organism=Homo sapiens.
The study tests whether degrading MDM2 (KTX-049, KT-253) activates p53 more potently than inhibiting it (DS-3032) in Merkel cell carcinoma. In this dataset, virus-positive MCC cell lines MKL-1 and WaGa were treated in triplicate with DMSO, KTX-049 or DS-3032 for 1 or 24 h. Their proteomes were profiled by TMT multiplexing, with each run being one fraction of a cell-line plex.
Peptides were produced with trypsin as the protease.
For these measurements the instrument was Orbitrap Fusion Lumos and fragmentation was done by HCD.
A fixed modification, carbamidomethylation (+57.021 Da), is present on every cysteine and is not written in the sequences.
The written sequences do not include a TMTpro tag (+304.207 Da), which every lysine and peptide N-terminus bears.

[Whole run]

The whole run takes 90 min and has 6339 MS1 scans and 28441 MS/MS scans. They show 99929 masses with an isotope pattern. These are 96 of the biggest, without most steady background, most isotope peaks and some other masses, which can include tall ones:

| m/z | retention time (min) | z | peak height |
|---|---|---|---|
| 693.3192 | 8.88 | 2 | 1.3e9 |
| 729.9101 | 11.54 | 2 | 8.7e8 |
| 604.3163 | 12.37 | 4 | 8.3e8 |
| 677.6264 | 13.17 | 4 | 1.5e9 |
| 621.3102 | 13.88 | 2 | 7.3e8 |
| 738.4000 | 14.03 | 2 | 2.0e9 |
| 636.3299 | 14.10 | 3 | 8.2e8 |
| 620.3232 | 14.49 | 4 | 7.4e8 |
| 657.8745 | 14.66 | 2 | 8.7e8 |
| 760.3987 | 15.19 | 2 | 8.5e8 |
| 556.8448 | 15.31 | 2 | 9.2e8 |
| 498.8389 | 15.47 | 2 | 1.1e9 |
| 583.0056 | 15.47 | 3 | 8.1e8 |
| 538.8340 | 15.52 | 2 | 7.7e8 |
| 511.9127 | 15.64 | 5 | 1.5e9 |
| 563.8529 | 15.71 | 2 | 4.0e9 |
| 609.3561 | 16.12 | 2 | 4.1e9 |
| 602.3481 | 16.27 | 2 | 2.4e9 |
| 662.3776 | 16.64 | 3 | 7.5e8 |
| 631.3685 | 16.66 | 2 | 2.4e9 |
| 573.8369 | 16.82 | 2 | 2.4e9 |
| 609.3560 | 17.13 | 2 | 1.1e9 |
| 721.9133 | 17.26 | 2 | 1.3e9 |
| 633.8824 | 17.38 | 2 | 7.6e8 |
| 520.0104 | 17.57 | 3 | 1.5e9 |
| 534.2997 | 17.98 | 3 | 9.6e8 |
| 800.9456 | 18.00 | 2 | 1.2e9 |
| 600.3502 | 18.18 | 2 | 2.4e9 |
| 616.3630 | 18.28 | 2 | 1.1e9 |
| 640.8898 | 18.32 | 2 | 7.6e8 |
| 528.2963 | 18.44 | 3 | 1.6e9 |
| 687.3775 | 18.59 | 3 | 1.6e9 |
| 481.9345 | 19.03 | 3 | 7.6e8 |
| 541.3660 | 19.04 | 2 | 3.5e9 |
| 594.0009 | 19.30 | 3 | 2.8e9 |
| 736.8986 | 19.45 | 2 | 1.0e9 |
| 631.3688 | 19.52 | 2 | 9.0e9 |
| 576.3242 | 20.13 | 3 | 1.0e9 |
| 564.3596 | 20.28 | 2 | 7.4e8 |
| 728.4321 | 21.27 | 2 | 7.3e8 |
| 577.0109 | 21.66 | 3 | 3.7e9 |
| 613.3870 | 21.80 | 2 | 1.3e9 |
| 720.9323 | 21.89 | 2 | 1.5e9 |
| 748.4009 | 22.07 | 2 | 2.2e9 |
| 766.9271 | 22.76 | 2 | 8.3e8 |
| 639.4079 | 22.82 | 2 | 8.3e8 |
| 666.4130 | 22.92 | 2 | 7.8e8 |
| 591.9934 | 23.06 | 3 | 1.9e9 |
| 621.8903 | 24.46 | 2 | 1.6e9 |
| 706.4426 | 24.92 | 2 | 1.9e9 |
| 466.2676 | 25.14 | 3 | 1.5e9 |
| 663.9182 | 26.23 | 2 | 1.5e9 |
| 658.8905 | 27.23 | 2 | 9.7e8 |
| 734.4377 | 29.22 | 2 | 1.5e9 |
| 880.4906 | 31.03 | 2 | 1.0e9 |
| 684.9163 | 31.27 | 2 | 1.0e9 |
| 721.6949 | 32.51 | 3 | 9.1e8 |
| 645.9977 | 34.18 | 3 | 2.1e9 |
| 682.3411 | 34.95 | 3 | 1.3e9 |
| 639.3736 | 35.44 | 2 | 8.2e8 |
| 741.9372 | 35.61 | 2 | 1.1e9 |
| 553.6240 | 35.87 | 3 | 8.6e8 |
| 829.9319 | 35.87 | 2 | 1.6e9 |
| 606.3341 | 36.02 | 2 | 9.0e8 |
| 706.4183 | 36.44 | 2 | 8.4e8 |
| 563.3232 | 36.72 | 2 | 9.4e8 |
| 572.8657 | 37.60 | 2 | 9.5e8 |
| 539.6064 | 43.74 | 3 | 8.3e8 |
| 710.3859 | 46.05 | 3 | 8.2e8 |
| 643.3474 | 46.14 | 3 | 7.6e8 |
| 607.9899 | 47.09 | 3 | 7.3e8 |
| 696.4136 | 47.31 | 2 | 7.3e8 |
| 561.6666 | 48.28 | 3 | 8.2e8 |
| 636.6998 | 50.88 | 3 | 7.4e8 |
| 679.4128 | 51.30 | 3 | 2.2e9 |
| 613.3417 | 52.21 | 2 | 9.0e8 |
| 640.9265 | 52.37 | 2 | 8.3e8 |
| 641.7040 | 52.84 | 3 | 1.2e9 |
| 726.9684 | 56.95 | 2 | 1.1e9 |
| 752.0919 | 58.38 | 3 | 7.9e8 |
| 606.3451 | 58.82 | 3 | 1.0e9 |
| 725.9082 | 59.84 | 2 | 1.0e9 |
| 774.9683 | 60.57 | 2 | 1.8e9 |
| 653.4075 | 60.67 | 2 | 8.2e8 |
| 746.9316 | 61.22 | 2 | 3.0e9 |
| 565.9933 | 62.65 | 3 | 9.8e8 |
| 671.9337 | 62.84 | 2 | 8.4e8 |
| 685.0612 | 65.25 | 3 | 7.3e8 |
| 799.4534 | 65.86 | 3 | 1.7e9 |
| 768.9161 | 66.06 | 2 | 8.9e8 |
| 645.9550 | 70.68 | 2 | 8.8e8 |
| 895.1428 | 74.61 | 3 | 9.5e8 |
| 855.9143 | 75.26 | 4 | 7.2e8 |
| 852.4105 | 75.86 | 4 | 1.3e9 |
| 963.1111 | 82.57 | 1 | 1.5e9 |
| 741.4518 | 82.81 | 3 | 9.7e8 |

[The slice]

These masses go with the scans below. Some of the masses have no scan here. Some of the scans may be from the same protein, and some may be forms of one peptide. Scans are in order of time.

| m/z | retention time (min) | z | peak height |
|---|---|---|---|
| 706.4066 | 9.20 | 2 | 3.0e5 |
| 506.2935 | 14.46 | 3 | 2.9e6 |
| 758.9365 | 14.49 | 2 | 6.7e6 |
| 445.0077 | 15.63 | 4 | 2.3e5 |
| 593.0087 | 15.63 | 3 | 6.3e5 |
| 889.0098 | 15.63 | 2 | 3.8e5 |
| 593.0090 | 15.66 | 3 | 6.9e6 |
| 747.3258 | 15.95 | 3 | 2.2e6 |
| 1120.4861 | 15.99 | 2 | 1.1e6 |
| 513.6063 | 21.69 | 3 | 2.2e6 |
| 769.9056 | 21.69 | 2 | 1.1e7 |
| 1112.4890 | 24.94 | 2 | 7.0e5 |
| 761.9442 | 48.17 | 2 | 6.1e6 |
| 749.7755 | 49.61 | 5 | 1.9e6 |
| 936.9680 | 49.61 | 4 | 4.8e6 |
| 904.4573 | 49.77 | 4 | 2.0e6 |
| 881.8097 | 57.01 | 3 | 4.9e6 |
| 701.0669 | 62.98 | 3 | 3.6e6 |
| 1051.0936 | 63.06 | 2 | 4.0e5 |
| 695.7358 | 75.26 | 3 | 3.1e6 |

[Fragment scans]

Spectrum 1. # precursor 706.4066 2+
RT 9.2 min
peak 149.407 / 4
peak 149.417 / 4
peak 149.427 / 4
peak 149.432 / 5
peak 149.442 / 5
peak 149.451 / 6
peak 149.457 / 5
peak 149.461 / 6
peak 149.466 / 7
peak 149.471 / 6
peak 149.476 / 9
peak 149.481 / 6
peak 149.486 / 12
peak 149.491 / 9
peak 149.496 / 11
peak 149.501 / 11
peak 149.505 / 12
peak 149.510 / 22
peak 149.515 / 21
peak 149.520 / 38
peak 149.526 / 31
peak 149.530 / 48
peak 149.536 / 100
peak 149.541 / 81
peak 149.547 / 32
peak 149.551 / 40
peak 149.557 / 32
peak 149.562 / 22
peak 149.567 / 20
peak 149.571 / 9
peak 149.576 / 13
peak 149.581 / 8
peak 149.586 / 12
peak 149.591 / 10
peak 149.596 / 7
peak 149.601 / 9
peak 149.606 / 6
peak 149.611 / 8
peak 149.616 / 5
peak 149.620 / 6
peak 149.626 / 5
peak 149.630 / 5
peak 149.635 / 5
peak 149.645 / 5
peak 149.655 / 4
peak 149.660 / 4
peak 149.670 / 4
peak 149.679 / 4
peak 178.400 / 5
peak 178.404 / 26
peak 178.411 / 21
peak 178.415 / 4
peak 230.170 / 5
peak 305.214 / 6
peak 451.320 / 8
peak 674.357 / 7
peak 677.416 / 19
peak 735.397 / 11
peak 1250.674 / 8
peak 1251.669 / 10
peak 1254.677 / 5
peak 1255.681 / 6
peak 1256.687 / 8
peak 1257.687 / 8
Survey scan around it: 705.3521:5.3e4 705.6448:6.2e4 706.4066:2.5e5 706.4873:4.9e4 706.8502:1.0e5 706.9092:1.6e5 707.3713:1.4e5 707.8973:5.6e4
Call: NSTQPEK
Confidence: likely
Protein: E3 ubiquitin-protein ligase RBBP6 (RBBP6, Q7Z6E9), if the peptide is right
Fragment assignments: 451.320 y1+ +K, 677.416 y3+ +PE, 735.397 b4+, 305.214 cleaved tag

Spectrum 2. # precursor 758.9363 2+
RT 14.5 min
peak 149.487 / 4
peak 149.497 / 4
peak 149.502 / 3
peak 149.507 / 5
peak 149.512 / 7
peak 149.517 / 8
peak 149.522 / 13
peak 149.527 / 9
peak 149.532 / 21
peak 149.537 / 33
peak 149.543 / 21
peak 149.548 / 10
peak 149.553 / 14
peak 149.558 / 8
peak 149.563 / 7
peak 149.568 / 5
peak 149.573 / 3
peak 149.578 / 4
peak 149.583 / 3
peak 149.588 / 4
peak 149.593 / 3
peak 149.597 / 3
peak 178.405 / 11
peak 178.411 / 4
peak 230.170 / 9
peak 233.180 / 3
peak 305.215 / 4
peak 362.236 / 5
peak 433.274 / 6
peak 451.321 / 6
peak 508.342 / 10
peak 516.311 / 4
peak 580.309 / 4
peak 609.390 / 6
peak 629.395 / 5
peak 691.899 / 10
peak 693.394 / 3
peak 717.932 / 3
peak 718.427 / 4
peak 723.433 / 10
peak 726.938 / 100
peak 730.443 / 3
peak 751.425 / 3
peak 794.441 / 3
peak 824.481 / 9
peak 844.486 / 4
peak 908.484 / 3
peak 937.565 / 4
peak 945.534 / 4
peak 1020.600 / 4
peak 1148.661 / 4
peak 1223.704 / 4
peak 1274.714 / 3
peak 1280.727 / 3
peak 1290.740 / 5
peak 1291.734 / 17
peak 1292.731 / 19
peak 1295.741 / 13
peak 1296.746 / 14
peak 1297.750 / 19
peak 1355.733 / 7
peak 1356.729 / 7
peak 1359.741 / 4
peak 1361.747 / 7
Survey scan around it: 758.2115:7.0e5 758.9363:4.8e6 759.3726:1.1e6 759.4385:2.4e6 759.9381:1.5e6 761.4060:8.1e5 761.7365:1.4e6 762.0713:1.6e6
Call: GAM(ox)LTNTGK
Confidence: very likely
Protein: E3 ubiquitin-protein ligase RBBP6 (RBBP6, Q7Z6E9)
Fragment assignments: 451.321 y1+ +K, 508.342 y2+ +G, 609.390 y3+ +T, 723.433 y4+ +N, 824.481 y5+ +T, 937.565 y6+ +L, 362.236 b1+ +G, 433.274 b2+ +A, 580.309 b3+ +M(ox), 693.394 b4+ +L, 794.441 b5+ +T, 908.484 b6+ +N, 1020.600 y7-CH4SO+, 516.311 b3-CH4SO+, 629.395 b4-CH4SO+, 730.443 b5-CH4SO+, 844.486 b6-CH4SO+, 945.534 b7-CH4SO+, 726.938 precursor-CH4SO++, 305.215 cleaved tag

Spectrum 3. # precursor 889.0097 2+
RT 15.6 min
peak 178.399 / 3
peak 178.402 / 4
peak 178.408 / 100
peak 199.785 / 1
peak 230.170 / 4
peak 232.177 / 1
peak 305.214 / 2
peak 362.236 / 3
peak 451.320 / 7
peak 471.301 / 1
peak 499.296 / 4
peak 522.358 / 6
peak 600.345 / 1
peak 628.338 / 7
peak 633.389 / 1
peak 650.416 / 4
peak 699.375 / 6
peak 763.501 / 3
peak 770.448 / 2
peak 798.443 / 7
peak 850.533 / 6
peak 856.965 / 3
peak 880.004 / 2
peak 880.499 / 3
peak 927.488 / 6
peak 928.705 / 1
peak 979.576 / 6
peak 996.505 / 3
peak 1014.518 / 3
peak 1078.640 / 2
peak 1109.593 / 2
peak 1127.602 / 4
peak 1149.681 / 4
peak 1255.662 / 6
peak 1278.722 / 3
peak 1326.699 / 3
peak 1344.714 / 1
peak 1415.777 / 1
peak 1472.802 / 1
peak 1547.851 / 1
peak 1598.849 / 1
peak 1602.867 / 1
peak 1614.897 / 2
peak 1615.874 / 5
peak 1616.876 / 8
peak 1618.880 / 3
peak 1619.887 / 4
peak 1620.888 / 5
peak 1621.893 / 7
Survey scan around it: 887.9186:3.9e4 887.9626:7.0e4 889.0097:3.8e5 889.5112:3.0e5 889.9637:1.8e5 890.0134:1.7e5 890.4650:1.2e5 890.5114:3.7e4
Call: GHEAVESLQAK
Confidence: near certain
Protein: Bridge-like lipid transfer protein family member 3A (BLTP3A, Q6BDS2)
Fragment assignments: 451.320 y1+ +K, 522.358 y2+ +A, 650.416 y3+ +Q, 763.501 y4+ +L, 850.533 y5+ +S, 979.576 y6+ +E, 1078.640 y7+ +V, 1149.681 y8+ +A, 1278.722 y9+ +E, 1415.777 y10+ +H, 362.236 b1+ +G, 499.296 b2+ +H, 628.338 b3+ +E, 699.375 b4+ +A, 798.443 b5+ +V, 927.488 b6+ +E, 1014.518 b7+ +S, 1127.602 b8+ +L, 1255.662 b9+ +Q, 1326.699 b10+ +A, 633.389 y3-NH3+, 996.505 b7-H2O+, 1109.593 b8-H2O+, 471.301 a2+, 600.345 a3+, 770.448 a5+, 880.004 precursor-H2O++, 880.499 precursor-NH3++, 305.214 cleaved tag

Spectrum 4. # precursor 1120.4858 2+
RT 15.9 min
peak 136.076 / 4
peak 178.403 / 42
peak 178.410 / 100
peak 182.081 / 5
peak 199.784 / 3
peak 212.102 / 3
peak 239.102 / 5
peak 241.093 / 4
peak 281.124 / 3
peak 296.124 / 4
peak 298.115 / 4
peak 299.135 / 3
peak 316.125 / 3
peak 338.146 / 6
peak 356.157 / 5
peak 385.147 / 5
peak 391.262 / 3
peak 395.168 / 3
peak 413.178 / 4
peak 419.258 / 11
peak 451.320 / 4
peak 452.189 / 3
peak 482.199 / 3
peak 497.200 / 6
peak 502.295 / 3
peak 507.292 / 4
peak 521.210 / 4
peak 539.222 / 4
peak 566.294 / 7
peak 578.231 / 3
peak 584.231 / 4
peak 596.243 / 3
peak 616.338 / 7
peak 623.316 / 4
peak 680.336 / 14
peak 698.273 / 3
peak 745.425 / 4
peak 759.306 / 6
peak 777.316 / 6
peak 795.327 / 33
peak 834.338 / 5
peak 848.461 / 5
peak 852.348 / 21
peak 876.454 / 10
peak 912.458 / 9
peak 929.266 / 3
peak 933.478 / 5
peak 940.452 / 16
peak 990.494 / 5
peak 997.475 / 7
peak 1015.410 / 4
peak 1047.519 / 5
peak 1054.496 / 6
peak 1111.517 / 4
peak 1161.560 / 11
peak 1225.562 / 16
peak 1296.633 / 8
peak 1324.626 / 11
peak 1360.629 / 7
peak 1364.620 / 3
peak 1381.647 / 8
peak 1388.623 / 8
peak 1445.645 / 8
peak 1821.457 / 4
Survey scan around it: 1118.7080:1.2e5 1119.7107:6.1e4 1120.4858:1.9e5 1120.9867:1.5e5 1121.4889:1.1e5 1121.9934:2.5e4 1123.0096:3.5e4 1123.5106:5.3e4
Call: NM(ox)GGPYGGGNYGPGGSGGSGGY
Confidence: near certain
Protein: Heterogeneous nuclear ribonucleoproteins A2/B1 (HNRNPA2B1, P22626)
Fragment assignments: 182.081 y1+ +Y, 239.102 y2+ +G, 296.124 y3+ +G, 497.200 y6+ +GGS, 584.231 y7+ +S, 698.273 y9+ +GG, 795.327 y10+ +P, 852.348 y11+ +G, 1015.410 y12+ +Y, 419.258 b1+ +N, 566.294 b2+ +M(ox), 623.316 b3+ +G, 680.336 b4+ +G, 940.452 b6+ +PY, 997.475 b7+ +G, 1054.496 b8+ +G, 1111.517 b9+ +G, 1225.562 b10+ +N, 1388.623 b11+ +Y, 1445.645 b12+ +G, 777.316 y10-H2O+, 834.338 y11-H2O+, 502.295 b2-CH4SO+, 616.338 b4-CH4SO+, 876.454 b6-CH4SO+, 933.478 b7-CH4SO+, 990.494 b8-CH4SO+, 1047.519 b9-CH4SO+, 1161.560 b10-CH4SO+, 1324.626 b11-CH4SO+, 1381.647 b12-CH4SO+, 391.262 a1+, 912.458 a6+, 1360.629 a11+, 212.102 internal GGP, 299.135 internal PGGS, 356.157 internal PGGSG, 413.178 internal PGGSGG, 136.076 immonium Y

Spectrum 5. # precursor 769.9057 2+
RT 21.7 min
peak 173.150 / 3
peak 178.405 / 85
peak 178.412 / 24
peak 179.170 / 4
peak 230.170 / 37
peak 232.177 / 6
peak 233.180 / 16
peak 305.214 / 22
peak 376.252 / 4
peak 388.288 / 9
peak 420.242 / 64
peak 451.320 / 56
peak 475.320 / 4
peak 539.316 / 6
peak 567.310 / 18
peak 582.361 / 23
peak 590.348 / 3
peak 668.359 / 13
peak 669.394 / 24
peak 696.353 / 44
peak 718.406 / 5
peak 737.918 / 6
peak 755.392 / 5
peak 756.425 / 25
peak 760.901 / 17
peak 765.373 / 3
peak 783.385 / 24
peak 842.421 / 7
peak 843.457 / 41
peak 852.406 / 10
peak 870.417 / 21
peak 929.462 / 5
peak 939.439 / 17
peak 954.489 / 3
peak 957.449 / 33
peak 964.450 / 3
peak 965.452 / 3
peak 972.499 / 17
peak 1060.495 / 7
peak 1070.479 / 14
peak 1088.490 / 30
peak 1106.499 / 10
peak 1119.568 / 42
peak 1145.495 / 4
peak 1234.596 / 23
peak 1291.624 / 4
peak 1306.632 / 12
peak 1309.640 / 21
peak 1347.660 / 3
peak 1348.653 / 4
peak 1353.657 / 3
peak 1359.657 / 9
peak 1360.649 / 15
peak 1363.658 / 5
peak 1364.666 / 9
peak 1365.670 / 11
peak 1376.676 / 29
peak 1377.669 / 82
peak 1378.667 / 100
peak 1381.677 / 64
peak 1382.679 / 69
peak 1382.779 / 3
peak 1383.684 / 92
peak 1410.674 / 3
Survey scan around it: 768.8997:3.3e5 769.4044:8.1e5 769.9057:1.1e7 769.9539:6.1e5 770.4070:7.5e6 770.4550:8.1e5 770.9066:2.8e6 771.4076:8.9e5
Call: DFESSSMK
Confidence: near certain
Protein: E3 ubiquitin-protein ligase RBBP6 (RBBP6, Q7Z6E9)
Fragment assignments: 451.320 y1+ +K, 582.361 y2+ +M, 669.394 y3+ +S, 756.425 y4+ +S, 843.457 y5+ +S, 972.499 y6+ +E, 1119.568 y7+ +F, 420.242 b1+ +D, 567.310 b2+ +F, 696.353 b3+ +E, 783.385 b4+ +S, 870.417 b5+ +S, 957.449 b6+ +S, 1088.490 b7+ +M, 954.489 y6-H2O+, 765.373 b4-H2O+, 852.406 b5-H2O+, 939.439 b6-H2O+, 1070.479 b7-H2O+, 539.316 a2+, 668.359 a3+, 755.392 a4+, 842.421 a5+, 1060.495 a7+, 760.901 precursor-H2O++, 305.214 cleaved tag

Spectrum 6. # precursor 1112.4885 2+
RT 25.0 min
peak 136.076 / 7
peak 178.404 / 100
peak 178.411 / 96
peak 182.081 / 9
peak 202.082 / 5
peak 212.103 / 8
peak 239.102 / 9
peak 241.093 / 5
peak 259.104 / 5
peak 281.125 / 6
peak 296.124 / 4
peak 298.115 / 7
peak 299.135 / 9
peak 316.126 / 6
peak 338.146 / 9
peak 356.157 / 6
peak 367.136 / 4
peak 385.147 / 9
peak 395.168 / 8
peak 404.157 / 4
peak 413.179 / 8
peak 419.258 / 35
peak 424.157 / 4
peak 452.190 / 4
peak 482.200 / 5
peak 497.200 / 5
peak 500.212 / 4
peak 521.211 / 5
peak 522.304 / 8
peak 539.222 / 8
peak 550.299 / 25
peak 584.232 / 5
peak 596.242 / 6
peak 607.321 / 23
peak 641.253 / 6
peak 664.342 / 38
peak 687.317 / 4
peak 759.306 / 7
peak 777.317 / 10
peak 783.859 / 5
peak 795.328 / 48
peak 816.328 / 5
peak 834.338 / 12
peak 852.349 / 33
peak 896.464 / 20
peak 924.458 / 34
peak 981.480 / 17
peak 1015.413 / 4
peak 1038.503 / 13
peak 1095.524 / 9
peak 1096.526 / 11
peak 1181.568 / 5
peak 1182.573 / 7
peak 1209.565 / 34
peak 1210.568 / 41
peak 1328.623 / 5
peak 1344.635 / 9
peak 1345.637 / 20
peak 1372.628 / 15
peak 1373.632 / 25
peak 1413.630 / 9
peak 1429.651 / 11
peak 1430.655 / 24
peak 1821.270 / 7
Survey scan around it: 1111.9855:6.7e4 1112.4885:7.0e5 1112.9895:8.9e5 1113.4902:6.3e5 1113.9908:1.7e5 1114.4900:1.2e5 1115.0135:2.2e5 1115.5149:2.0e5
Against scan 4, this peptide measures about 15.99 Da lighter. The peaks in common include that scan's y1+, y2+, y3+, y6+, y7+, y10+, y11+ and y12+. Shifted by that mass: scan 4's b2+ to 550.299, b3+ to 607.321, b4+ to 664.342, b6+ to 924.458, b7+ to 981.480.
Call: NMGGPYGGGNYGPGGSGGSGGY
Confidence: near certain
Protein: Heterogeneous nuclear ribonucleoproteins A2/B1 (HNRNPA2B1, P22626)
Fragment assignments: 182.081 y1+ +Y, 239.102 y2+ +G, 296.124 y3+ +G, 497.200 y6+ +GGS, 584.232 y7+ +S, 641.253 y8+ +G, 795.328 y10+ +PG, 852.349 y11+ +G, 1015.413 y12+ +Y, 419.258 b1+ +N, 550.299 b2+ +M, 607.321 b3+ +G, 664.342 b4+ +G, 924.458 b6+ +PY, 981.480 b7+ +G, 1038.503 b8+ +G, 1095.524 b9+ +G, 1209.565 b10+ +N, 1372.628 b11+ +Y, 1429.651 b12+ +G, 777.317 y10-H2O+, 834.338 y11-H2O+, 522.304 a2+, 896.464 a6+, 1181.568 a10+, 1344.635 a11+, 202.082 internal GGS, 212.103 internal GGP, 259.104 internal GGSG, 299.135 internal PGGS, 356.157 internal PGGSG, 413.179 internal PGGSGG, 136.076 immonium Y, 1096.526 b9+ isotope, 1182.573 a10+ isotope, 1210.568 b10+ isotope

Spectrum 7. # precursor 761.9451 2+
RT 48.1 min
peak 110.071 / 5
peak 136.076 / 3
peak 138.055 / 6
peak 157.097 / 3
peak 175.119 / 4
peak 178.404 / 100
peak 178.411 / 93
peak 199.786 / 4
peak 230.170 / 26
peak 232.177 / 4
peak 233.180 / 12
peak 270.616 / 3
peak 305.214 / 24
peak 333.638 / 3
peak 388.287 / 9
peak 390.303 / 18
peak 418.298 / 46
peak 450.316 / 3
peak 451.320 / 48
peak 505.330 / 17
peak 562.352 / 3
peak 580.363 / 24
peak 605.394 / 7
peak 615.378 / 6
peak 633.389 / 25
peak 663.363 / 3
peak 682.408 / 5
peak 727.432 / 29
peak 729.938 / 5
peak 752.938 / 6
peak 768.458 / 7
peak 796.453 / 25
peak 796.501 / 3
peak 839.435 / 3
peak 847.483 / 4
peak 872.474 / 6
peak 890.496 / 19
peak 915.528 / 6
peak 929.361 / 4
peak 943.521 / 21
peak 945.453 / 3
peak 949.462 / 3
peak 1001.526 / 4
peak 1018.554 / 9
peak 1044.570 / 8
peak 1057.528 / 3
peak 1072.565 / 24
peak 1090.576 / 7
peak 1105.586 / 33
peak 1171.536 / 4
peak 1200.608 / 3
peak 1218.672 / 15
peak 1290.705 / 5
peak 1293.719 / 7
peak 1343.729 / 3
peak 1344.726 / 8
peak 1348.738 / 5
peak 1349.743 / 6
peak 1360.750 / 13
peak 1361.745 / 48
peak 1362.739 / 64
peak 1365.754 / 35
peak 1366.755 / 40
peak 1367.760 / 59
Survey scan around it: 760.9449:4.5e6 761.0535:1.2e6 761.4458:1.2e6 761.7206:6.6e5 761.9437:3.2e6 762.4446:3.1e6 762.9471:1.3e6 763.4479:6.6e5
Call: LSQYFEK
Confidence: near certain
Protein: Bridge-like lipid transfer protein family member 3A (BLTP3A, Q6BDS2)
Fragment assignments: 451.320 y1+ +K, 580.363 y2+ +E, 727.432 y3+ +F, 890.496 y4+ +Y, 1018.554 y5+ +Q, 1105.586 y6+ +S, 418.298 b1+ +L, 505.330 b2+ +S, 633.389 b3+ +Q, 796.453 b4+ +Y, 943.521 b5+ +F, 1072.565 b6+ +E, 562.352 y2-H2O+, 1001.526 y5-NH3+, 615.378 b3-H2O+, 390.303 a1+, 605.394 a3+, 768.458 a4+, 915.528 a5+, 1044.570 a6+, 752.938 precursor-H2O++, 136.076 immonium Y, 305.214 cleaved tag

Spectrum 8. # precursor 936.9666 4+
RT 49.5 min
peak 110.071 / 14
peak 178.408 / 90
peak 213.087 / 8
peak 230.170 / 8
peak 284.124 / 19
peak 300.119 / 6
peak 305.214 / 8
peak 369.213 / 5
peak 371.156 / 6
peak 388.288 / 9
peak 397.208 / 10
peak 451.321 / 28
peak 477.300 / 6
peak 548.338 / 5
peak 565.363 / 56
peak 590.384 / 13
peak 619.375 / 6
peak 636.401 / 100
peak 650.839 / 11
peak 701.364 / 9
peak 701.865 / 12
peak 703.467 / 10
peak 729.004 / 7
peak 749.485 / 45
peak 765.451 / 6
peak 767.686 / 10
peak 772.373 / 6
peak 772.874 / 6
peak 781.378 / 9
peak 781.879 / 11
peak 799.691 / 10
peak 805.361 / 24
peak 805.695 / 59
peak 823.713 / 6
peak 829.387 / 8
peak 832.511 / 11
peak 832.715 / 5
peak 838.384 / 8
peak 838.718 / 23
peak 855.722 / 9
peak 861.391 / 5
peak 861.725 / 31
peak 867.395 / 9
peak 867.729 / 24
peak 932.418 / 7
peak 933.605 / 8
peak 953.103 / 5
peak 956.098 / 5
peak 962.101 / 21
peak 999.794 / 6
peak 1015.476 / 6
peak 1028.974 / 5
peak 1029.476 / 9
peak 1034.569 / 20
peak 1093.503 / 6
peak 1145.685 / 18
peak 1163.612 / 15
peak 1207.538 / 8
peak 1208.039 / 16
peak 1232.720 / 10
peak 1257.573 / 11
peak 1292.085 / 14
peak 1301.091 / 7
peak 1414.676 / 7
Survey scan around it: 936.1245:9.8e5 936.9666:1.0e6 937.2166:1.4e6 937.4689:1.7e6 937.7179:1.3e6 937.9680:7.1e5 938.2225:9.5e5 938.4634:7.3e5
Call: TALLESDEHTCPTCHQNDVSPDALIANK
Confidence: near certain
Protein: E3 ubiquitin-protein ligase RBBP6 (RBBP6, Q7Z6E9)
Fragment assignments: 451.321 y1+ +K, 565.363 y2+ +N, 636.401 y3+ +A, 749.485 y4+ +I, 933.605 y6+ +AL, 1145.685 y8+ +PD, 1232.720 y9+ +S, 477.300 b2+ +TA, 590.384 b3+ +L, 703.467 b4+ +L, 832.511 b5+ +E, 1034.569 b7+ +SD, 1163.612 b8+ +E, 650.839 b9++ +H, 701.364 b10++ +T, 781.378 b11++ +C, 1028.974 b15++, 729.004 b16+++ +Q, 1207.538 b18++ +ND, 805.361 b18+++, 838.384 b19+++ +V, 867.395 b20+++ +S, 548.338 y2-NH3+, 619.375 y3-NH3+, 772.373 b11-H2O++, 1292.085 b20-NH3++, 213.087 internal PD, 284.124 internal PDA, 300.119 internal SPD, 371.156 internal SPDA, 397.208 internal PDAL, 110.071 immonium H, 305.214 cleaved tag, 701.865 b10++ isotope, 772.874 b11-H2O++ isotope, 781.879 b11++ isotope, 805.695 b18+++ isotope, 838.718 b19+++ isotope, 867.729 b20+++ isotope, 1029.476 b15++ isotope, 1208.039 b18++ isotope

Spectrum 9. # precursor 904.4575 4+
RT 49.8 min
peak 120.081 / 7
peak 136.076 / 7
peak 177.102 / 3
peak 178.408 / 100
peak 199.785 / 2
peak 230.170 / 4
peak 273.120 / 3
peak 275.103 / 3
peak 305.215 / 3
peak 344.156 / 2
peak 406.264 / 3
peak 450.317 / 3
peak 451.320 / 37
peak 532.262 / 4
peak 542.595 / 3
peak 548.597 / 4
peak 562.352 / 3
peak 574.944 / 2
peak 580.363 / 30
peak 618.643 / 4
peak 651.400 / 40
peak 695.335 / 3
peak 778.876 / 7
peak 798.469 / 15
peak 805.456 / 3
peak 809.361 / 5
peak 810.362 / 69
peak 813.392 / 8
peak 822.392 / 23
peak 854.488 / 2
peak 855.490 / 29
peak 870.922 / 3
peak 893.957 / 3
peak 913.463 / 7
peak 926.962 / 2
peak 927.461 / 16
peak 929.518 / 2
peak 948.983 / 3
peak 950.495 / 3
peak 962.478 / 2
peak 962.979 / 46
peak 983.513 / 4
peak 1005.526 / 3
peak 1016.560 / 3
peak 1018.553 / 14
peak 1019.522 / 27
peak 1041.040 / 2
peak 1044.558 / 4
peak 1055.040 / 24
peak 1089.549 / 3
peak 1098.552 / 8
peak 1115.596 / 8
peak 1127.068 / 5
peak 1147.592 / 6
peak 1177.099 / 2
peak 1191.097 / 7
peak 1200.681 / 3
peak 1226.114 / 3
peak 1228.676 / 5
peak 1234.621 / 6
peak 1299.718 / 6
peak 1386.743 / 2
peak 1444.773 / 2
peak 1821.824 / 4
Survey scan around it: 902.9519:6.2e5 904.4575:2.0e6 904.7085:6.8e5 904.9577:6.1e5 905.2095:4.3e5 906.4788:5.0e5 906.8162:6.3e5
Call: TCEDPRPPNGQSPIALASGQSEYGFAEK
Confidence: near certain
Protein: Bridge-like lipid transfer protein family member 3A (BLTP3A, Q6BDS2)
Fragment assignments: 451.320 y1+ +K, 580.363 y2+ +E, 651.400 y3+ +A, 798.469 y4+ +F, 855.490 y5+ +G, 1018.553 y6+ +Y, 1147.592 y7+ +E, 1234.621 y8+ +S, 406.264 b1+ +T, 695.335 b3+ +CE, 810.362 b4+ +D, 532.262 b6++ +PR, 778.876 b11++, 822.392 b12++ +S, 870.922 b13++ +P, 927.461 b14++ +I, 962.979 b15++ +A, 1019.522 b16++ +L, 1055.040 b17++ +A, 1098.552 b18++ +S, 1127.068 b19++ +G, 1191.097 b20++ +Q, 562.352 y2-H2O+, 813.392 b12-H2O++, 1089.549 b18-H2O++, 273.120 internal GQS, 344.156 internal ASGQ, 120.081 immonium F, 136.076 immonium Y, 305.215 cleaved tag

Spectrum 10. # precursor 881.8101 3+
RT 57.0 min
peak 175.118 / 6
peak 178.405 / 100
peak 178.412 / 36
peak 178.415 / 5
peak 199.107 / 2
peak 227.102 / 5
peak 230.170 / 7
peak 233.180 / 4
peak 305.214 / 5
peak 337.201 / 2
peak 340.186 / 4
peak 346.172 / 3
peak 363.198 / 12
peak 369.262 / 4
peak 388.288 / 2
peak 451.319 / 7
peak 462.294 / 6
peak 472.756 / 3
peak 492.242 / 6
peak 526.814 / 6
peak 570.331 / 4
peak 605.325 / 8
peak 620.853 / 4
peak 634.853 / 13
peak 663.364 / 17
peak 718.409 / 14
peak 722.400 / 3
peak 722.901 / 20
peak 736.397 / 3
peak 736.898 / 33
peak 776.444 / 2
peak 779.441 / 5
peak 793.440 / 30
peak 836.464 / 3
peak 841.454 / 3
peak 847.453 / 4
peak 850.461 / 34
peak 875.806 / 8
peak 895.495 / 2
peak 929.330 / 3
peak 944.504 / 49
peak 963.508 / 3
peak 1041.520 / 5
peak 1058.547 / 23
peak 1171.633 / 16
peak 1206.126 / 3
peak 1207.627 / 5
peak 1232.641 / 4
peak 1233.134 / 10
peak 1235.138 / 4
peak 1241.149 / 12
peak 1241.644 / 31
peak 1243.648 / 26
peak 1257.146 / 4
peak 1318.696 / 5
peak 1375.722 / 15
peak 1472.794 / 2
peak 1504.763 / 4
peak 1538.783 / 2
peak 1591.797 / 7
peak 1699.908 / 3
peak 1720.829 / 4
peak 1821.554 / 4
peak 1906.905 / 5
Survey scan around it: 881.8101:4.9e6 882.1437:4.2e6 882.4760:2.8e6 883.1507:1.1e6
Call: KGEESEGFLNPELLETSR
Confidence: near certain
Protein: E3 ubiquitin-protein ligase RBBP6 (RBBP6, Q7Z6E9)
Fragment assignments: 175.118 y1+ +R, 363.198 y3+ +TS, 492.242 y4+ +E, 605.325 y5+ +L, 718.409 y6+ +L, 847.453 y7+ +E, 944.504 y8+ +P, 472.756 y8++, 1058.547 y9+ +N, 1171.633 y10+ +L, 1318.696 y11+ +F, 1375.722 y12+ +G, 1504.763 y13+ +E, 1591.797 y14+ +S, 1720.829 y15+ +E, 1906.905 y17+ +GE, 369.262 b1++ +K, 462.294 b3++ +GE, 526.814 b4++ +E, 570.331 b5++ +S, 634.853 b6++ +E, 663.364 b7++ +G, 1472.794 b8+ +F, 736.898 b8++, 793.440 b9++ +L, 1699.908 b10+ +N, 850.461 b10++, 963.508 b12++ +PE, 346.172 y3-NH3+, 1041.520 y9-NH3+, 841.454 b10-H2O++, 875.806 precursor-H2O+++, 199.107 internal PE-CO, 227.102 internal PE, 340.186 internal PEL, 305.214 cleaved tag

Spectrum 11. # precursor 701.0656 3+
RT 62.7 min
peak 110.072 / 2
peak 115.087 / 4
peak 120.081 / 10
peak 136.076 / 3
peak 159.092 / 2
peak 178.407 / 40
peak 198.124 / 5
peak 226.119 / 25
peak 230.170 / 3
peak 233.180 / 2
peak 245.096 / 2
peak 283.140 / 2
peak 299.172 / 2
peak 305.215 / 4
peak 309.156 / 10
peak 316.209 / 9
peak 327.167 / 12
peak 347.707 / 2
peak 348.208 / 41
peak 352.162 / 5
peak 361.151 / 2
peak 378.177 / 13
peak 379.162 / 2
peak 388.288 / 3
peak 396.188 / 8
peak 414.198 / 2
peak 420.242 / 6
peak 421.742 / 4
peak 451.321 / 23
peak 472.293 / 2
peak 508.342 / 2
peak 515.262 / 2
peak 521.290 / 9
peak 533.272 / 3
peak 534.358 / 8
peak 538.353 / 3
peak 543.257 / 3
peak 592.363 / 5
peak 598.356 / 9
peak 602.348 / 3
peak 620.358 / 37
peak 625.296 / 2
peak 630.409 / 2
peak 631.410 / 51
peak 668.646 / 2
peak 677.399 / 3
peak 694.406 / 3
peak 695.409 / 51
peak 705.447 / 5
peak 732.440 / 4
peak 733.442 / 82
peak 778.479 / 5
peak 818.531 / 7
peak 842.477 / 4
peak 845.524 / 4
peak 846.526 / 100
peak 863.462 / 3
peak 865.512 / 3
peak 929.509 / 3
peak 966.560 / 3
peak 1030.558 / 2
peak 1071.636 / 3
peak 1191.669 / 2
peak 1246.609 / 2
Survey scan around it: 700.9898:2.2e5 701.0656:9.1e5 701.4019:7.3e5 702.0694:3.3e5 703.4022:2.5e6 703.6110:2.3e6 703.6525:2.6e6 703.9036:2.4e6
Call: DTVLLPQTSFPM(ox)K
Confidence: near certain
Protein: Isoleucine--tRNA ligase, mitochondrial (IARS2, Q9NSE4)
Fragment assignments: 451.321 y1+ +K, 598.356 y2+ +M(ox), 695.409 y3+ +P, 348.208 y3++, 842.477 y4+ +F, 421.742 y4++, 929.509 y5+ +S, 1030.558 y6+ +T, 420.242 b1+ +D, 521.290 b2+ +T, 620.358 b3+ +V, 733.442 b4+ +L, 846.526 b5+ +L, 1071.636 b7+ +PQ, 534.358 y2-CH4SO+, 631.410 y3-CH4SO+, 677.399 y3-H2O+, 316.209 y3-CH4SO++, 778.479 y4-CH4SO+, 865.512 y5-CH4SO+, 966.560 y6-CH4SO+, 1191.669 y8-CH4SO+, 602.348 b3-H2O+, 592.363 a3+, 705.447 a4+, 818.531 a5+, 198.124 internal PQ-CO, 226.119 internal PQ, 245.096 internal PM(ox), 309.156 internal PQT-H2O, 327.167 internal PQT, 414.198 internal PQTS, 120.081 immonium F, 305.215 cleaved tag

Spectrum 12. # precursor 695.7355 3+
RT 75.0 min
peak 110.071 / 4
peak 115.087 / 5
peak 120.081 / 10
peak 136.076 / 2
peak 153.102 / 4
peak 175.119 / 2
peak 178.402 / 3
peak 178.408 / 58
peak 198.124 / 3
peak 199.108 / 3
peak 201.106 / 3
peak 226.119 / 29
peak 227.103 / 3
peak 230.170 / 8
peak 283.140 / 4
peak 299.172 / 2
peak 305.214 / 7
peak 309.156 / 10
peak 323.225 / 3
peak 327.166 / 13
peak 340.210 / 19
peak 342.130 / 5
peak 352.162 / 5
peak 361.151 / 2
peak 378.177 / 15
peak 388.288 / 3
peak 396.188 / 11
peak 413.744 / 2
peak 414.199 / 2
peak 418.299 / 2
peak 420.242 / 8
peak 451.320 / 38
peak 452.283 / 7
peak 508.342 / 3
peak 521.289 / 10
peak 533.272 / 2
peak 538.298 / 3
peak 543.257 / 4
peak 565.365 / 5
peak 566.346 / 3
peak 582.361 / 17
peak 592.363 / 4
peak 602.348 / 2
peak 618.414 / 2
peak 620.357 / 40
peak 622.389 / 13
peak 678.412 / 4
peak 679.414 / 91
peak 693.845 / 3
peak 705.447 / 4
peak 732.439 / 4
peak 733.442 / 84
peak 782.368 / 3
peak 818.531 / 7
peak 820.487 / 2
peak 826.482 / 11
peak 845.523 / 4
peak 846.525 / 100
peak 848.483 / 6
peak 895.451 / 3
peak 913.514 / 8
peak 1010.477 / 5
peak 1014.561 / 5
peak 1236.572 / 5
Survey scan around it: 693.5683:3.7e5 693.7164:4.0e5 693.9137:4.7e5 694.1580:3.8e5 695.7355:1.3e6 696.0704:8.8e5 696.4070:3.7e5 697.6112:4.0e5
Compared with scan 11, the neutral mass is about 15.99 Da lighter. Recurring here: that scan's b1+, b2+, b3+, b4+, b5+ and y1+. Shifted by that mass, divided by the ion's charge: scan 11's y2+ to 582.361, y3+ to 679.414, y3++ to 340.210, y4+ to 826.482, y4++ to 413.744.
Call: DTVLLPQTSFPMK
Confidence: near certain
Protein: Isoleucine--tRNA ligase, mitochondrial (IARS2, Q9NSE4)
Fragment assignments: 451.320 y1+ +K, 582.361 y2+ +M, 679.414 y3+ +P, 340.210 y3++, 826.482 y4+ +F, 413.744 y4++, 913.514 y5+ +S, 1014.561 y6+ +T, 420.242 b1+ +D, 521.289 b2+ +T, 620.357 b3+ +V, 733.442 b4+ +L, 846.525 b5+ +L, 602.348 b3-H2O+, 592.363 a3+, 705.447 a4+, 818.531 a5+, 198.124 internal PQ-CO, 226.119 internal PQ, 309.156 internal PQT-H2O, 327.166 internal PQT, 414.199 internal PQTS, 452.283 internal LLPQ, 120.081 immonium F, 305.214 cleaved tag

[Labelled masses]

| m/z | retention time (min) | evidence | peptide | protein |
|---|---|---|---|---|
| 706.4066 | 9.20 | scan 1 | NSTQPEK (uncertain) | RBBP6, if the peptide is right |
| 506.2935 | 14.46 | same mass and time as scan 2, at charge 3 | GAM(ox)LTNTGK | RBBP6 |
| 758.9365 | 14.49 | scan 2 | GAM(ox)LTNTGK | RBBP6 |
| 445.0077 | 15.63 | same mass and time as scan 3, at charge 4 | GHEAVESLQAK | BLTP3A |
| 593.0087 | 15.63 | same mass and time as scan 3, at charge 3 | GHEAVESLQAK | BLTP3A |
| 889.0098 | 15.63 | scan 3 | GHEAVESLQAK | BLTP3A |
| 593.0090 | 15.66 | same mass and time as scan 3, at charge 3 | GHEAVESLQAK | BLTP3A |
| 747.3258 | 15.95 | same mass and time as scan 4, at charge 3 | NM(ox)GGPYGGGNYGPGGSGGSGGY | HNRNPA2B1 |
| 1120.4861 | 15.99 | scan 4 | NM(ox)GGPYGGGNYGPGGSGGSGGY | HNRNPA2B1 |
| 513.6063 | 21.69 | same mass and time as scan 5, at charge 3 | DFESSSMK | RBBP6 |
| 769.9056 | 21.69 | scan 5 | DFESSSMK | RBBP6 |
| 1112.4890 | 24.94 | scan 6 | NMGGPYGGGNYGPGGSGGSGGY | HNRNPA2B1 |
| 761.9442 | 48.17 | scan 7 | LSQYFEK | BLTP3A |
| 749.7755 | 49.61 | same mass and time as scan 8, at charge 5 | TALLESDEHTCPTCHQNDVSPDALIANK | RBBP6 |
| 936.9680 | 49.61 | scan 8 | TALLESDEHTCPTCHQNDVSPDALIANK | RBBP6 |
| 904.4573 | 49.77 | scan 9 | TCEDPRPPNGQSPIALASGQSEYGFAEK | BLTP3A |
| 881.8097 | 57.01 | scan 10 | KGEESEGFLNPELLETSR | RBBP6 |
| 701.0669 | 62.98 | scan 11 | DTVLLPQTSFPM(ox)K | IARS2 |
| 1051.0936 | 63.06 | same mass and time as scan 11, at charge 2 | DTVLLPQTSFPM(ox)K | IARS2 |
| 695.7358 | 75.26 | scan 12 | DTVLLPQTSFPMK | IARS2 |

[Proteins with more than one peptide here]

- Scans 2, 5, 8 and 10: 4 peptides of E3 ubiquitin-protein ligase RBBP6 (RBBP6, Q7Z6E9). These scans cover residues 209-217, 286-313, 941-958 and 1159-1166 of its 1792 residues. Scan 1 may belong here too.
- Scans 3, 7 and 9: 3 peptides of Bridge-like lipid transfer protein family member 3A (BLTP3A, Q6BDS2). These scans cover residues 93-120, 310-316 and 968-978 of its 1440 residues.